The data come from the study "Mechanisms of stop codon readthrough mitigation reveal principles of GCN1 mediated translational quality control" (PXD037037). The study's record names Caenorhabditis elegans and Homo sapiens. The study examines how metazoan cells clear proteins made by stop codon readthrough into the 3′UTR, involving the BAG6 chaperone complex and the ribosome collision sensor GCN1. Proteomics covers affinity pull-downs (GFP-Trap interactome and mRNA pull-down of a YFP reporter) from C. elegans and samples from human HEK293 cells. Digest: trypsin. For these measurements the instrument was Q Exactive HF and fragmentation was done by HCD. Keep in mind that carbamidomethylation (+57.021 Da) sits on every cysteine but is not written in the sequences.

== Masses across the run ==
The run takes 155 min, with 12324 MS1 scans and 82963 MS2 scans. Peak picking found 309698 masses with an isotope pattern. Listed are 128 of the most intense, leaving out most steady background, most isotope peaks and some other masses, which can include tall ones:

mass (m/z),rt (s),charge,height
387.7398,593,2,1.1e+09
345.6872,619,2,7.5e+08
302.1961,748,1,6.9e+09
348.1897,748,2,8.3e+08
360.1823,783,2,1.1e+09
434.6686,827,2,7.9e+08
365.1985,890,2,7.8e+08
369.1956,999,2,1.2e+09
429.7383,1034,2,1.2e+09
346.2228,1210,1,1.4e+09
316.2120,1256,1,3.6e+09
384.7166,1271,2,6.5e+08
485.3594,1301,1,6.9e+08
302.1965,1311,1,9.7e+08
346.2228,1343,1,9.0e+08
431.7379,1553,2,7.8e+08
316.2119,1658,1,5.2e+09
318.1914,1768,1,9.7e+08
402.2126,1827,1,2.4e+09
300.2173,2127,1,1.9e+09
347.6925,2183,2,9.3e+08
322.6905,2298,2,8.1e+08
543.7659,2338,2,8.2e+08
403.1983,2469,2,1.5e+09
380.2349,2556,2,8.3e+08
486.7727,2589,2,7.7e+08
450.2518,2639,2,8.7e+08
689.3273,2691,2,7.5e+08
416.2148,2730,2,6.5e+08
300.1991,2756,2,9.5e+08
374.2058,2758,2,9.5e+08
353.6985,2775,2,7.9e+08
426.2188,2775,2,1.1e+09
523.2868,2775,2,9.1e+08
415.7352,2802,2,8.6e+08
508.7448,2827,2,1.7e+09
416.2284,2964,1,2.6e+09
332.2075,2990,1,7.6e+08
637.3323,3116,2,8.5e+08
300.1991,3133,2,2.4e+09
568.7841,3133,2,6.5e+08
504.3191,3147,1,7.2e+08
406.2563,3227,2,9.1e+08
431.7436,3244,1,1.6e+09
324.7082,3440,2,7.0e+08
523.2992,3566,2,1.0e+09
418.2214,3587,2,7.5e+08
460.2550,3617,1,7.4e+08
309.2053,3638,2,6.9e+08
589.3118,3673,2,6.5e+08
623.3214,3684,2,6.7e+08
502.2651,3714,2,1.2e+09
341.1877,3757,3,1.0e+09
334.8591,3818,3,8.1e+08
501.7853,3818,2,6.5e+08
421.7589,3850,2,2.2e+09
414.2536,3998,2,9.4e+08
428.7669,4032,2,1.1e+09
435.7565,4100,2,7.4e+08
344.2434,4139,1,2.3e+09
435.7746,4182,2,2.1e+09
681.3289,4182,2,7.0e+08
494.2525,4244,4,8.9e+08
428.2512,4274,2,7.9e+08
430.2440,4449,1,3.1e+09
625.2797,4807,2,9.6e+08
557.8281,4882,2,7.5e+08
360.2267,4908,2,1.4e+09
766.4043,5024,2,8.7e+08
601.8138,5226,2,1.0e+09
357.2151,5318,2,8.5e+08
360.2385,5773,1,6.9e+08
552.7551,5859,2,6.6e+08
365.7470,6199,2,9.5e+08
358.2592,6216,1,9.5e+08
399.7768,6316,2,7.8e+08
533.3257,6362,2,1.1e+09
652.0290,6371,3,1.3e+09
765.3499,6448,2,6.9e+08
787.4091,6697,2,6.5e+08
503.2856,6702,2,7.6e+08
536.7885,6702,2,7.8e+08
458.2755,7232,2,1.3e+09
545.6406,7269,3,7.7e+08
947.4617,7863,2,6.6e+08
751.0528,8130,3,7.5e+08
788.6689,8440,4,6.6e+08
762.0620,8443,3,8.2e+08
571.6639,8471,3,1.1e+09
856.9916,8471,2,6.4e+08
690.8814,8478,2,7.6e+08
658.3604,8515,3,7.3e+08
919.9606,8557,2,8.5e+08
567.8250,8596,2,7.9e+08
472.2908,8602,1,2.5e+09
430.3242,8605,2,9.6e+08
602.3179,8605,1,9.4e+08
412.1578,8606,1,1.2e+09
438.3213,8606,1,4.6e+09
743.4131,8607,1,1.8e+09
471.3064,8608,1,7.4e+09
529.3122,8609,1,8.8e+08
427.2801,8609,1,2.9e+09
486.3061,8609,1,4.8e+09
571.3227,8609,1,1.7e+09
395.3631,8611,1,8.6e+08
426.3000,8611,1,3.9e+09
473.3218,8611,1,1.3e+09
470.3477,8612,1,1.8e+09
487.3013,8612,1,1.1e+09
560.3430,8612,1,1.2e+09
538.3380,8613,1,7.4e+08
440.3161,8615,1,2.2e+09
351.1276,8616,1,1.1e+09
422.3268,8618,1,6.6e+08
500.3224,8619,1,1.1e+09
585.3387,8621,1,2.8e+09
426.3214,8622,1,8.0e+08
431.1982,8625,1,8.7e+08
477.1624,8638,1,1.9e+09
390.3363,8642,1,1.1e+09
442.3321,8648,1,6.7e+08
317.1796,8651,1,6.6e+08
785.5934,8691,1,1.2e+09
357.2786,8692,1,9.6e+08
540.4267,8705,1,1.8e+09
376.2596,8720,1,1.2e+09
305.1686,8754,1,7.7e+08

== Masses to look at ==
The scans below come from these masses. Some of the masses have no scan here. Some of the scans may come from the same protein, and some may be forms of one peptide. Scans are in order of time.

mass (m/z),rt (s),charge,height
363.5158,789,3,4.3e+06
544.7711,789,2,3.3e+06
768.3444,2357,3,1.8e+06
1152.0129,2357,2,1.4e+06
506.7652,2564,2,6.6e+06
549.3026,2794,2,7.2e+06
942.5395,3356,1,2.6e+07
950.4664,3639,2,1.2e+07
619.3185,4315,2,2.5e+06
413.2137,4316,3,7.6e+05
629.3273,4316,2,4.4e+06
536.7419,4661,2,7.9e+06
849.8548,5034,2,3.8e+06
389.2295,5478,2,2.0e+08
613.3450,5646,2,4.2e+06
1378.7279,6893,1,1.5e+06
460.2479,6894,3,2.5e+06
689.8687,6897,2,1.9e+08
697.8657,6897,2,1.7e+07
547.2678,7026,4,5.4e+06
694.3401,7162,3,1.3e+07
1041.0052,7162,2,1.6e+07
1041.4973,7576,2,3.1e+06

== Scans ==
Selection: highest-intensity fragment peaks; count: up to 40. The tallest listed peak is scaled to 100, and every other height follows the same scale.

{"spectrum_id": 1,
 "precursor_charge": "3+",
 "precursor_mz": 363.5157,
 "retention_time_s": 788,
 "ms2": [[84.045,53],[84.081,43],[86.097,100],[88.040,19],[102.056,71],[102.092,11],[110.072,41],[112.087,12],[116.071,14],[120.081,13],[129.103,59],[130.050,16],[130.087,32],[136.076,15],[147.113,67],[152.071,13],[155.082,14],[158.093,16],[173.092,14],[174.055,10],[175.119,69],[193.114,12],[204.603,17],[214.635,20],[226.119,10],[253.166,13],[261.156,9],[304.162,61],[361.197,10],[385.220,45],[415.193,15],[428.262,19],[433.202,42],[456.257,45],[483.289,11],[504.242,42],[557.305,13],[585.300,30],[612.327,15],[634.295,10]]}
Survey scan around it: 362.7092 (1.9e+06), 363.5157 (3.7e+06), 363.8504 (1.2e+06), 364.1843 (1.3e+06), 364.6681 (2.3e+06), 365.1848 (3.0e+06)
Likeliest peptide: LRDAEAEER (prob. 0.99)
From: Phosphotransferase (hxk-2, Q9XU15)
Peak labels: 84.045 (Imm-E-H2O), 86.097 (Imm-L/I), 88.040 (Imm-D), 102.056 (Imm-E), 112.087 (Imm-R-NH3), 158.093 (y1-NH3), 175.119 (y1), 193.114 (b3++), 253.166 (b2-NH3), 304.162 (y2), 385.220 (b3), 415.193 (y3-H2O), 428.262 (a4), 433.202 (y3), 456.257 (b4), 504.242 (y4), 557.305 (a5), 585.300 (b5)

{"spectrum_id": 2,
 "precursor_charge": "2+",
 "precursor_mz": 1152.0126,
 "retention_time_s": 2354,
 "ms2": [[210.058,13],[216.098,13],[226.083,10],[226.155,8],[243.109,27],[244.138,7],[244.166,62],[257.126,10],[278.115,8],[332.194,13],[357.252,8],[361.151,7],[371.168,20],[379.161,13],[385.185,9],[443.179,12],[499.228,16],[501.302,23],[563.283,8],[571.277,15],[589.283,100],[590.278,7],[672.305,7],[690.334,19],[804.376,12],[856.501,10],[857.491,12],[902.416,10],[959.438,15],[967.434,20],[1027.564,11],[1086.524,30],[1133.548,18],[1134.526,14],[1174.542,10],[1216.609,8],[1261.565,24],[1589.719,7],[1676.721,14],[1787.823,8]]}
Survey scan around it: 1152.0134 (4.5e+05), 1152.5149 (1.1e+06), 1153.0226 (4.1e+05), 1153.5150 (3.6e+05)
Likeliest peptide: NQQQQSNDVSSQGGNDDGSIPK (prob. 0.99)
From: Uncharacterized protein F32A5.4 (F32A5.4, Q19948)
Peak labels: 226.083 (b2-NH3), 226.155 (y2-H2O), 243.109 (b2), 244.166 (y2), 357.252 (y3), 371.168 (b3), 385.185 (int QQQ), 499.228 (b4), 501.302 (y5), 672.305 (y14-NH3++), 902.416 (y9), 959.438 (y10), 1174.542 (y12), 1261.565 (y13), 1589.719 (y16), 1676.721 (y17)

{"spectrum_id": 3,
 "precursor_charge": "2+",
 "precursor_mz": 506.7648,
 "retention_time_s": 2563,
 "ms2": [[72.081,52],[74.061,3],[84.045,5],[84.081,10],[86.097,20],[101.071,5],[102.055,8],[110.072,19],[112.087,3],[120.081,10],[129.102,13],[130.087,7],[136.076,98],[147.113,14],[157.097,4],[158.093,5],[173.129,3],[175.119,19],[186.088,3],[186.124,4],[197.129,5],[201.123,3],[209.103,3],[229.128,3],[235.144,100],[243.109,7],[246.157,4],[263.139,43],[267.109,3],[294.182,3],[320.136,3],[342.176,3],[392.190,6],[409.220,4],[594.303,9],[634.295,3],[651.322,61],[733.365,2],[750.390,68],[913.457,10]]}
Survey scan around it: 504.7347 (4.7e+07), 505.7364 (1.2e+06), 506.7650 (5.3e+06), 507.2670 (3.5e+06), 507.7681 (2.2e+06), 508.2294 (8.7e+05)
Likeliest peptide: VYVGGQYAR (prob. 0.99)
From: Uncharacterized protein F32A5.4 (F32A5.4, Q19948)
Peak labels: 72.081 (Imm-V), 84.045 (Imm-Q-NH3), 101.071 (Imm-Q), 112.087 (Imm-R-NH3), 129.102 (int VG-CO), 136.076 (Imm-Y), 157.097 (int VG), 158.093 (y1-NH3), 175.119 (y1), 186.088 (int GQ), 229.128 (y2-NH3), 235.144 (a2), 243.109 (int GGQ), 246.157 (y2), 263.139 (b2), 342.176 (int VGGQ), 392.190 (y3-NH3), 409.220 (y3), 594.303 (y5), 634.295 (y6-NH3), 651.322 (y6), 733.365 (y7-NH3), 750.390 (y7), 913.457 (y8)

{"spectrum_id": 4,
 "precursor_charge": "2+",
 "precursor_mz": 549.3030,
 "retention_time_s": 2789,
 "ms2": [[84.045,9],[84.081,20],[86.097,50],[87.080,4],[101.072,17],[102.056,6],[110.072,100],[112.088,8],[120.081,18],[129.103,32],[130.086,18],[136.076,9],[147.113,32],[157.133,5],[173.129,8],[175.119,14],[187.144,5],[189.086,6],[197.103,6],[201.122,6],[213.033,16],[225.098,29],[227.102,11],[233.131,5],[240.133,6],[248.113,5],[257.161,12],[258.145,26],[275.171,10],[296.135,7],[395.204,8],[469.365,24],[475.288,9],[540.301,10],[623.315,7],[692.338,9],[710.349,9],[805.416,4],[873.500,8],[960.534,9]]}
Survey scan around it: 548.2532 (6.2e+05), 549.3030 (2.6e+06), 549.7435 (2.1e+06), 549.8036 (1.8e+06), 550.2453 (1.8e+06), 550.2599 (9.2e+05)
Likeliest peptide: HSAVLDSLQK (prob. 0.99)
From: ATP synthase subunit d, mitochondrial (atp-5, Q17763)
Peak labels: 84.045 (Imm-Q-NH3), 84.081 (Imm-K-NH3), 86.097 (Imm-L/I), 101.072 (Imm-Q), 110.072 (Imm-H), 129.103 (y1-H2O), 130.086 (y1-NH3), 147.113 (y1), 173.129 (int SL-CO), 197.103 (a2), 201.122 (int SL), 225.098 (b2), 257.161 (y2-H2O), 258.145 (y2-NH3), 275.171 (y2), 296.135 (b3), 395.204 (b4), 475.288 (y4), 540.301 (precursor-H2O++), 623.315 (b6), 692.338 (b7-H2O), 710.349 (b7), 805.416 (b8-H2O), 873.500 (y8), 960.534 (y9)

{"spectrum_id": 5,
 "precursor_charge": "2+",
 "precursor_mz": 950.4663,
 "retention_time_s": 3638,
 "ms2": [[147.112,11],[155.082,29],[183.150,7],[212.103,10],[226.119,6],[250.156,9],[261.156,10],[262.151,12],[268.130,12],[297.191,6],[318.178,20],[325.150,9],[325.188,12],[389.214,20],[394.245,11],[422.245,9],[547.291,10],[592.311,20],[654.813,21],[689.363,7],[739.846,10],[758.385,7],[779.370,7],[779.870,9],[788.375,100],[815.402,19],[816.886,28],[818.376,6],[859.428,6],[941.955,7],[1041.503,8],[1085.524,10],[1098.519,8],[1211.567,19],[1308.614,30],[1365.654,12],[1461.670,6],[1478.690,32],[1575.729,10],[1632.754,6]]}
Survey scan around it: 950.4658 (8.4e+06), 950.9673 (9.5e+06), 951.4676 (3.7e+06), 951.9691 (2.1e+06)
Likeliest peptide: GPLGPP(+15.99)GPP(+15.99)GPEGPNGTAGNK (prob. 0.75)
From: Nematode cuticle collagen N-terminal domain-containing protein (col-119, Q18799), if the peptide is right
Peak labels: 147.112 (y1), 155.082 (b2), 212.103 (int PN), 250.156 (b3-H2O), 261.156 (y2), 268.130 (int GPP(+15.99)), 297.191 (a4), 318.178 (y3), 325.150 (int GPP(+15.99)G), 325.188 (b4), 389.214 (y4), 394.245 (a5), 422.245 (b5), 547.291 (y6), 592.311 (b7), 654.813 (y14++), 689.363 (b8), 739.846 (y16++), 758.385 (y8), 779.370 (y17-H2O++), 779.870 (y17-NH3++), 788.375 (y17++), 815.402 (y9), 816.886 (y18++), 859.428 (b10), 941.955 (precursor-NH3++), 1041.503 (y11), 1085.524 (b12), 1098.519 (y12), 1211.567 (y13), 1308.614 (y14), 1365.654 (y15), 1461.670 (y16-NH3), 1478.690 (y16), 1575.729 (y17), 1632.754 (y18)

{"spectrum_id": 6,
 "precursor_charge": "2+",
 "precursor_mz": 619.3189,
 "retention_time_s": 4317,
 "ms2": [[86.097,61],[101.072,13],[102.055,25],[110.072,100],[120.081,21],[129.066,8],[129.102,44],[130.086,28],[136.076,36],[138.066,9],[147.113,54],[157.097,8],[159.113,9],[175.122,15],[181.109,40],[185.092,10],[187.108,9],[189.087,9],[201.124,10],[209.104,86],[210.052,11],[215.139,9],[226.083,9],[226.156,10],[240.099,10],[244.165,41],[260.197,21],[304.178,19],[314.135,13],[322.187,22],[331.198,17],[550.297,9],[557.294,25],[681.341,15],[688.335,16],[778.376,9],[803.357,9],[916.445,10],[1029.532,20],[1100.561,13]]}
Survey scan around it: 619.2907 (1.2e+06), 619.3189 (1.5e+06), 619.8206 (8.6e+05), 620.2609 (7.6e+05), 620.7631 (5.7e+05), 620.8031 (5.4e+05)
Likeliest peptide: HAILDMPESPK (prob. 0.99)
From: CDK5RAP3 protein homolog (cdkr-3, Q9U2Y2)
Peak labels: 86.097 (Imm-L/I), 102.055 (Imm-E), 110.072 (Imm-H), 129.102 (y1-H2O), 130.086 (y1-NH3), 147.113 (y1), 157.097 (int SP-CO), 181.109 (a2), 185.092 (int SP), 209.104 (b2), 226.156 (y2-H2O), 244.165 (y2), 304.178 (b3-H2O), 314.135 (int PES), 322.187 (b3), 331.198 (y3), 550.297 (b5), 557.294 (y5), 681.341 (b6), 688.335 (y6), 803.357 (y7), 916.445 (y8), 1029.532 (y9), 1100.561 (y10)

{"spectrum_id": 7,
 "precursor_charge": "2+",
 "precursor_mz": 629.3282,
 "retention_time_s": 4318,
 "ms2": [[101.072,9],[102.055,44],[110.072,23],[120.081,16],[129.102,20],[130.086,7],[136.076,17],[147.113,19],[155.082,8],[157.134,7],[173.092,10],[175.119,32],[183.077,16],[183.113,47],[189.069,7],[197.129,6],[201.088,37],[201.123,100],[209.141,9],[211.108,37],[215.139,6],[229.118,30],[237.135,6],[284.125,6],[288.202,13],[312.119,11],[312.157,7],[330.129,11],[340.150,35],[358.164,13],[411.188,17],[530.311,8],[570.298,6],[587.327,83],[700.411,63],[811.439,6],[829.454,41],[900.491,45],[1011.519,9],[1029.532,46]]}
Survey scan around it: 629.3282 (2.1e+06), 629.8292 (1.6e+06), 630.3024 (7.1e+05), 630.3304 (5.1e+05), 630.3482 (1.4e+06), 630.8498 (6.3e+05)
Likeliest peptide: EVEAELGNQLR (prob. 0.99)
From: WW domain-containing protein (tcer-1, Q95PX7)
Peak labels: 101.072 (Imm-Q), 102.055 (a1), 173.092 (int EA-CO), 175.119 (y1), 183.077 (int EA-H2O), 201.088 (int EA), 201.123 (a2), 211.108 (b2-H2O), 229.118 (b2), 288.202 (y2), 312.119 (int EAE-H2O), 330.129 (int EAE), 340.150 (b3-H2O), 358.164 (b3), 411.188 (b4-H2O), 570.298 (y5-NH3), 587.327 (y5), 700.411 (y6), 811.439 (y7-H2O), 829.454 (y7), 900.491 (y8), 1011.519 (y9-H2O), 1029.532 (y9)

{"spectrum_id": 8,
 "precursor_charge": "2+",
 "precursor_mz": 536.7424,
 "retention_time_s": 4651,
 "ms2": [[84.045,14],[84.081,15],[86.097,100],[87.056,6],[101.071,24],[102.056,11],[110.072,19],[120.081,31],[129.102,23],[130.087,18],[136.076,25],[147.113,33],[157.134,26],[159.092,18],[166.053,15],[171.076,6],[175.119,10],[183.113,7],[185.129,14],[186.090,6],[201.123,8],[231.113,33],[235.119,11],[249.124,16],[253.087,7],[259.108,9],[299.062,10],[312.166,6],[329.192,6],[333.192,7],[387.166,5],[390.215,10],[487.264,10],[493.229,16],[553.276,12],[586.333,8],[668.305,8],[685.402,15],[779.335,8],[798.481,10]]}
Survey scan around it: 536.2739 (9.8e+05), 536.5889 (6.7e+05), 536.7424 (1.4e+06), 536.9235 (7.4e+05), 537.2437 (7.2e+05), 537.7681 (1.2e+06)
Likeliest peptide: EFQDYGWK (prob. 0.95)
From: SCP domain-containing protein (scl-2, Q20603)
Peak labels: 84.045 (Imm-E-H2O), 84.081 (Imm-K-NH3), 101.071 (Imm-Q), 102.056 (a1), 120.081 (Imm-F), 129.102 (y1-H2O), 130.087 (y1-NH3), 136.076 (Imm-Y), 147.113 (y1), 159.092 (Imm-W), 249.124 (a2), 259.108 (b2-H2O), 333.192 (y2), 387.166 (b3-H2O), 390.215 (y3), 553.276 (y4), 668.305 (y5), 779.335 (y6-NH3)

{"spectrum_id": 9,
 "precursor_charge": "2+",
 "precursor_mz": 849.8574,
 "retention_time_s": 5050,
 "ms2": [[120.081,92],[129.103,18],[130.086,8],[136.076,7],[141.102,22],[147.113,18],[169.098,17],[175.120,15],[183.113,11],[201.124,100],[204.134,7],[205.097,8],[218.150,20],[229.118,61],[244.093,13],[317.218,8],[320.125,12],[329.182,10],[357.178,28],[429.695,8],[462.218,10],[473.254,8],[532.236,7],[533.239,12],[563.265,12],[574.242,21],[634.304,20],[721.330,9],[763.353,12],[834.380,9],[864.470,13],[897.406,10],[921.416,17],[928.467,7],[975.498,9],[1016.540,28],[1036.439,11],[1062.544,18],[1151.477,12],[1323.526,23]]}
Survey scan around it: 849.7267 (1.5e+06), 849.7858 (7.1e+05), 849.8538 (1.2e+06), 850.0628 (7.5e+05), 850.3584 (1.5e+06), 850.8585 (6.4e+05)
Likeliest peptide: DLFGDDDSAEATDEAK (prob. 0.99)
From: Eukaryotic translation initiation factor 3 30 kDa subunit (eif-3.j, Q9XWP7)
Peak labels: 120.081 (Imm-F), 129.103 (y1-H2O), 130.086 (y1-NH3), 147.113 (y1), 201.124 (a2), 205.097 (int FG), 218.150 (y2), 229.118 (b2), 320.125 (int FGD), 329.182 (y3-H2O), 462.218 (y4), 563.265 (y5), 634.304 (y6), 763.353 (y7), 834.380 (y8), 921.416 (y9), 1036.439 (y10), 1151.477 (y11), 1323.526 (y13)

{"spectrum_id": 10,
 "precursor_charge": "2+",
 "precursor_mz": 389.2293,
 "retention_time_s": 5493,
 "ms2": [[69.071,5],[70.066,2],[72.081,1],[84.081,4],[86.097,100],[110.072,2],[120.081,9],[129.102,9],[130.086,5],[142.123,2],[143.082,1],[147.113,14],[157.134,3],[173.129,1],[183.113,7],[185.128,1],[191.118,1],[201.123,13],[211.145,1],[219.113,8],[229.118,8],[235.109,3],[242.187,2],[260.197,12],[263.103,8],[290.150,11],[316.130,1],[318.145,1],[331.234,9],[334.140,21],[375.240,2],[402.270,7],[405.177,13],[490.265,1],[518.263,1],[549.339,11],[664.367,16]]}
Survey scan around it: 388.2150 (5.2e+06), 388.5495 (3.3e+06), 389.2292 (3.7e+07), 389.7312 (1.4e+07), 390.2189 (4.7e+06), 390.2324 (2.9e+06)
Likeliest peptide: IDFAALK (prob. 0.99)
From: ATP synthase subunit d, mitochondrial (atp-5, Q17763)
Peak labels: 84.081 (Imm-K-NH3), 86.097 (Imm-L/I), 120.081 (Imm-F), 129.102 (y1-H2O), 130.086 (y1-NH3), 143.082 (int AA), 147.113 (y1), 157.134 (int AL-CO), 185.128 (int AL), 191.118 (int FA-CO), 201.123 (a2), 219.113 (int FA), 229.118 (b2), 235.109 (int DF-CO), 242.187 (y2-H2O), 260.197 (y2), 263.103 (int DF), 290.150 (int FAA), 331.234 (y3), 334.140 (int DFA), 402.270 (y4), 405.177 (int DFAA), 490.265 (a5), 518.263 (b5), 549.339 (y5), 664.367 (y6)

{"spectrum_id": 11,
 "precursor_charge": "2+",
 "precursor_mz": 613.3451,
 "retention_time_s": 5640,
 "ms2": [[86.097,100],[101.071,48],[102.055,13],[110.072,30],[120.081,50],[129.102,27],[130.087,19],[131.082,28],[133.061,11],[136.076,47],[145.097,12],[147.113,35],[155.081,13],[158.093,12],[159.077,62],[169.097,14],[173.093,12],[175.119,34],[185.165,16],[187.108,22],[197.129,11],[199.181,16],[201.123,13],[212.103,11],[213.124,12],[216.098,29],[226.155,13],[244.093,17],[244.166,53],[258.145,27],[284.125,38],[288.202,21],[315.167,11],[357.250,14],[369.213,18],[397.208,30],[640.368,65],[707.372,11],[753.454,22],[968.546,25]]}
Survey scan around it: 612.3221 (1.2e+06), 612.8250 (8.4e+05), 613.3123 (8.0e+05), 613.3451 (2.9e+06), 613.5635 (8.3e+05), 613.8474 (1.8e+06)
Likeliest peptide: SAVSQLPADLPK (prob. 0.99)
From: ATP synthase subunit d, mitochondrial (atp-5, Q17763)
Peak labels: 86.097 (Imm-L/I), 101.071 (Imm-Q), 129.102 (y1-H2O), 130.087 (y1-NH3), 131.082 (a2), 147.113 (y1), 159.077 (b2), 169.097 (int PA), 187.108 (int VS), 216.098 (int SQ), 226.155 (y2-H2O), 244.166 (y2), 258.145 (b3), 284.125 (int PAD), 315.167 (int VSQ), 357.250 (y3), 397.208 (int LPAD), 640.368 (y6), 753.454 (y7), 968.546 (y9)

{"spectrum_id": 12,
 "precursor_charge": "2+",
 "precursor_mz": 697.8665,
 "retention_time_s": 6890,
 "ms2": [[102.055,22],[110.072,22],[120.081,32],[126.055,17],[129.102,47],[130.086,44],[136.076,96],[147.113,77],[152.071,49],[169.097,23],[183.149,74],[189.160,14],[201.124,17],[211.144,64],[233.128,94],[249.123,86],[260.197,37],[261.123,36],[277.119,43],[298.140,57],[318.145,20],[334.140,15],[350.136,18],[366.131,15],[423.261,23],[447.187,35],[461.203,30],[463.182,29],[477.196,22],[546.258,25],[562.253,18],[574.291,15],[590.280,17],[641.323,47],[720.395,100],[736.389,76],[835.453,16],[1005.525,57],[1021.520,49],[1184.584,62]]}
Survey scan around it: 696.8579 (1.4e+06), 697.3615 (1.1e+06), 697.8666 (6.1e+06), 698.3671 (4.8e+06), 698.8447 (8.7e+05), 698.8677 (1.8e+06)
Likeliest peptide: IPYGEVP(+15.99)AEYLK (prob. 0.70)
From: ATP synthase subunit d, mitochondrial (atp-5, Q17763), if the peptide is right
Peak labels: 102.055 (Imm-E), 129.102 (y1-H2O), 130.086 (y1-NH3), 136.076 (Imm-Y), 147.113 (y1), 183.149 (a2), 211.144 (b2), 233.128 (int PY-CO), 260.197 (y2), 261.123 (int PY), 318.145 (int PYG), 350.136 (int YGE), 423.261 (y3), 447.187 (int PYGE), 477.196 (int P(+15.99)AEY), 546.258 (int PYGEV), 590.280 (int P(+15.99)AEYL), 641.323 (y11++), 736.389 (y6), 835.453 (y7), 1021.520 (y9), 1184.584 (y10)

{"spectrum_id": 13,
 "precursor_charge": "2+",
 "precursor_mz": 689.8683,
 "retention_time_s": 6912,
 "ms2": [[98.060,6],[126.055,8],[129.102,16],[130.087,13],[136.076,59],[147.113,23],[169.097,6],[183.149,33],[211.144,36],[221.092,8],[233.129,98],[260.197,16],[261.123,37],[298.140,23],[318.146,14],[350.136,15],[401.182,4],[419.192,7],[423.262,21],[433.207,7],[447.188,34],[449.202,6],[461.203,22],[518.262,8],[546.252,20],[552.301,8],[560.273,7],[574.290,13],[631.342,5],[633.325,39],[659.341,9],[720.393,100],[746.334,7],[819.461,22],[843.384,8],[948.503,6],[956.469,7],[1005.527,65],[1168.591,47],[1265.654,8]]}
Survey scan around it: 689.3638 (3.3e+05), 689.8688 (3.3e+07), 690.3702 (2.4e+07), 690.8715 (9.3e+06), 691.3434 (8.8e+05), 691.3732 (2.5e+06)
Likeliest peptide: IPYGEVPAEYLK (prob. 0.99)
From: ATP synthase subunit d, mitochondrial (atp-5, Q17763)
Peak labels: 129.102 (y1-H2O), 130.087 (y1-NH3), 136.076 (Imm-Y), 147.113 (y1), 169.097 (int PA), 183.149 (a2), 211.144 (b2), 221.092 (int YG), 233.129 (int PY-CO), 260.197 (y2), 261.123 (int PY), 298.140 (int PAE), 318.146 (int PYG), 350.136 (int YGE), 423.262 (y3), 447.188 (int PYGE), 449.202 (int YGEV), 461.203 (int PAEY), 546.252 (int PYGEV), 552.301 (y4), 560.273 (b5), 574.290 (int PAEYL), 631.342 (a6), 633.325 (y11++), 659.341 (b6), 720.393 (y6), 819.461 (y7), 948.503 (y8), 956.469 (b9), 1005.527 (y9), 1168.591 (y10), 1265.654 (y11)

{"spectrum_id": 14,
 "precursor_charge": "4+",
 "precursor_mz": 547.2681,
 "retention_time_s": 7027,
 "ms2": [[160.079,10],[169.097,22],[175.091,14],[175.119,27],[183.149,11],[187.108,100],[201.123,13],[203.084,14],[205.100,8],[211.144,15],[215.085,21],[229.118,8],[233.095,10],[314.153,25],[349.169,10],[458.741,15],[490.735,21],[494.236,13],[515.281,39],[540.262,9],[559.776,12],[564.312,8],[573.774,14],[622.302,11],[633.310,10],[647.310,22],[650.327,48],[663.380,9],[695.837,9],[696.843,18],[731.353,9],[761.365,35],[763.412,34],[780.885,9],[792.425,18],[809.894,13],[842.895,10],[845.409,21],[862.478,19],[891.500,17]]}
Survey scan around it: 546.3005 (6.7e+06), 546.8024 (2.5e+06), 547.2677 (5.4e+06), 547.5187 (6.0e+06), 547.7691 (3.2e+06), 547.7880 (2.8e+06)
Likeliest peptide: APPVEHFDRQHFVEYFPA (prob. 0.90)
From: ATP synthase subunit d, mitochondrial (atp-5, Q17763)
Peak labels: 169.097 (b2), 187.108 (y2), 695.837 (y11-H2O++), 731.353 (b12++), 780.885 (b13++), 845.409 (b14++)

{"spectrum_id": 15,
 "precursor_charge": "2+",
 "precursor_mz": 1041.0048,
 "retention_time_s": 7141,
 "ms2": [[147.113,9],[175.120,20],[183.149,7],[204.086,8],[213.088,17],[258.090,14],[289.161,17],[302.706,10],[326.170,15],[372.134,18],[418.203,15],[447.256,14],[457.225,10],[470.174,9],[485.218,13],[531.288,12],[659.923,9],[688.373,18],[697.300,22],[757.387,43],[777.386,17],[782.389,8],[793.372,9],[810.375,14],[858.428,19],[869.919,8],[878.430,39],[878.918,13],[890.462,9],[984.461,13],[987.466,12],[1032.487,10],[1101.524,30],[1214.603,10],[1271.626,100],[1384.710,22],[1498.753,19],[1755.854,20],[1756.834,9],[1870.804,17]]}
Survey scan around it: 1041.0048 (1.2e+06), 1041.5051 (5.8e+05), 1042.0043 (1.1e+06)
Likeliest peptide: IPDPCNIGLNETPEIENR (prob. 0.99)
From: ATP synthase subunit d, mitochondrial (atp-5, Q17763)
Peak labels: 175.120 (y1), 183.149 (a2), 213.088 (int PD), 258.090 (int PC), 289.161 (y2), 326.170 (b3), 372.134 (int PCN), 418.203 (y3), 470.174 (int PDPC), 485.218 (int PCNI), 531.288 (y4), 697.300 (b6), 757.387 (y6), 782.389 (a7), 810.375 (b7), 858.428 (y7), 869.919 (y15-NH3++), 878.430 (y15++), 984.461 (y17++), 987.466 (y8), 1032.487 (precursor-NH3++), 1101.524 (y9), 1214.603 (y10), 1271.626 (y11), 1384.710 (y12), 1498.753 (y13), 1755.854 (y15)

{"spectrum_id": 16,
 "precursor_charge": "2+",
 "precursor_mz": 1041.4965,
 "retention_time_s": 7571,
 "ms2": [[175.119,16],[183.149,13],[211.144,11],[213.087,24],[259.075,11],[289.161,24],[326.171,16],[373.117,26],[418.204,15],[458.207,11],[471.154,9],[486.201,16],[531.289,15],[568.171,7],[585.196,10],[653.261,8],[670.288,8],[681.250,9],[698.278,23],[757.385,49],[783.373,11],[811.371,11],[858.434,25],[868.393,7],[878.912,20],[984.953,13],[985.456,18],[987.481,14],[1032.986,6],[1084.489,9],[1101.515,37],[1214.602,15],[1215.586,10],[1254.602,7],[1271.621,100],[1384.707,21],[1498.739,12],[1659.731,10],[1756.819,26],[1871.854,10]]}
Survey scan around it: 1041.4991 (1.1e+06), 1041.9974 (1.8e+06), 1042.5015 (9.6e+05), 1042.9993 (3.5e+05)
Relative to scan 15, the neutral mass is about 0.98 Da heavier. Recurring here: scan 15's y4, y6, y7, y8, y9, y10, y11 and y12. Moved by the same mass, divided by the ion's charge: that scan's b6 to 698.278, b7 to 811.371, y15 to 1756.819, y15++ to 878.912, y17++ to 984.953.
Likeliest peptide: IPDPCN(+0.98)IGLNETPEIENR (prob. 0.55)
From: ATP synthase subunit d, mitochondrial (atp-5, Q17763), if the peptide is right
Peak labels: 175.119 (y1), 183.149 (a2), 211.144 (b2), 213.087 (int PD), 289.161 (y2), 326.171 (b3), 373.117 (int DPC), 418.204 (y3), 486.201 (int PCN(+0.98)I), 531.289 (y4), 585.196 (int PDPCN(+0.98)), 670.288 (a6), 681.250 (b6-NH3), 698.278 (b6), 757.385 (y6), 783.373 (a7), 811.371 (b7), 858.434 (y7), 868.393 (b8), 878.912 (y15++), 984.953 (y17++), 985.456 (y17++ M+1), 987.481 (y8), 1032.986 (precursor-NH3++), 1084.489 (y9-NH3), 1101.515 (y9), 1214.602 (y10), 1254.602 (y11-NH3), 1271.621 (y11), 1384.707 (y12), 1756.819 (y15), 1871.854 (y16)

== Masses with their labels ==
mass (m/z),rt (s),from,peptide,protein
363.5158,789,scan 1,LRDAEAEER,hxk-2
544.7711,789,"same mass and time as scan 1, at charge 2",LRDAEAEER,hxk-2
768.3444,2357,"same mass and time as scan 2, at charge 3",NQQQQSNDVSSQGGNDDGSIPK,F32A5.4
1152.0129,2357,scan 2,NQQQQSNDVSSQGGNDDGSIPK,F32A5.4
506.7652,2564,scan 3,VYVGGQYAR,F32A5.4
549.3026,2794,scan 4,HSAVLDSLQK,atp-5
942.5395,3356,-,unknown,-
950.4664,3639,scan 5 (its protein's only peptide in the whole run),GPLGPP(+15.99)GPP(+15.99)GPEGPNGTAGNK (uncertain),"col-119, if the peptide is right (rests on one peptide)"
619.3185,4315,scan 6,HAILDMPESPK,cdkr-3
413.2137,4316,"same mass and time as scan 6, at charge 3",HAILDMPESPK,cdkr-3
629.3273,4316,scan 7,EVEAELGNQLR,tcer-1
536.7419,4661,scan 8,EFQDYGWK,scl-2
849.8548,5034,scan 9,DLFGDDDSAEATDEAK,eif-3.j
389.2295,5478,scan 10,IDFAALK,atp-5
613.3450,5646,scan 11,SAVSQLPADLPK,atp-5
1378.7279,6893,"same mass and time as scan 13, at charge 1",IPYGEVPAEYLK,atp-5
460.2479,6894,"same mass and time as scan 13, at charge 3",IPYGEVPAEYLK,atp-5
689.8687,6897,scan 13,IPYGEVPAEYLK,atp-5
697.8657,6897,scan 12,IPYGEVP(+15.99)AEYLK (uncertain),"atp-5, if the peptide is right"
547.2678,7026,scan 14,APPVEHFDRQHFVEYFPA,atp-5
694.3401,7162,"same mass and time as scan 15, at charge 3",IPDPCNIGLNETPEIENR,atp-5
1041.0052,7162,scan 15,IPDPCNIGLNETPEIENR,atp-5
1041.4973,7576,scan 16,IPDPCN(+0.98)IGLNETPEIENR (uncertain),"atp-5, if the peptide is right"

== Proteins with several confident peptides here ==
- Scans 2 and 3: 2 peptides of Uncharacterized protein F32A5.4 (F32A5.4, Q19948). These scans cover residues 99-120 and 148-156 of its 243 residues.
- Scans 4, 10, 11, 13, 14 and 15: 6 peptides of ATP synthase subunit d, mitochondrial (atp-5, Q17763). These scans cover residues 42-60, 66-75, 82-93, 130-147 and 158-175 of its 191 residues. Scans 12 and 16 may belong here too.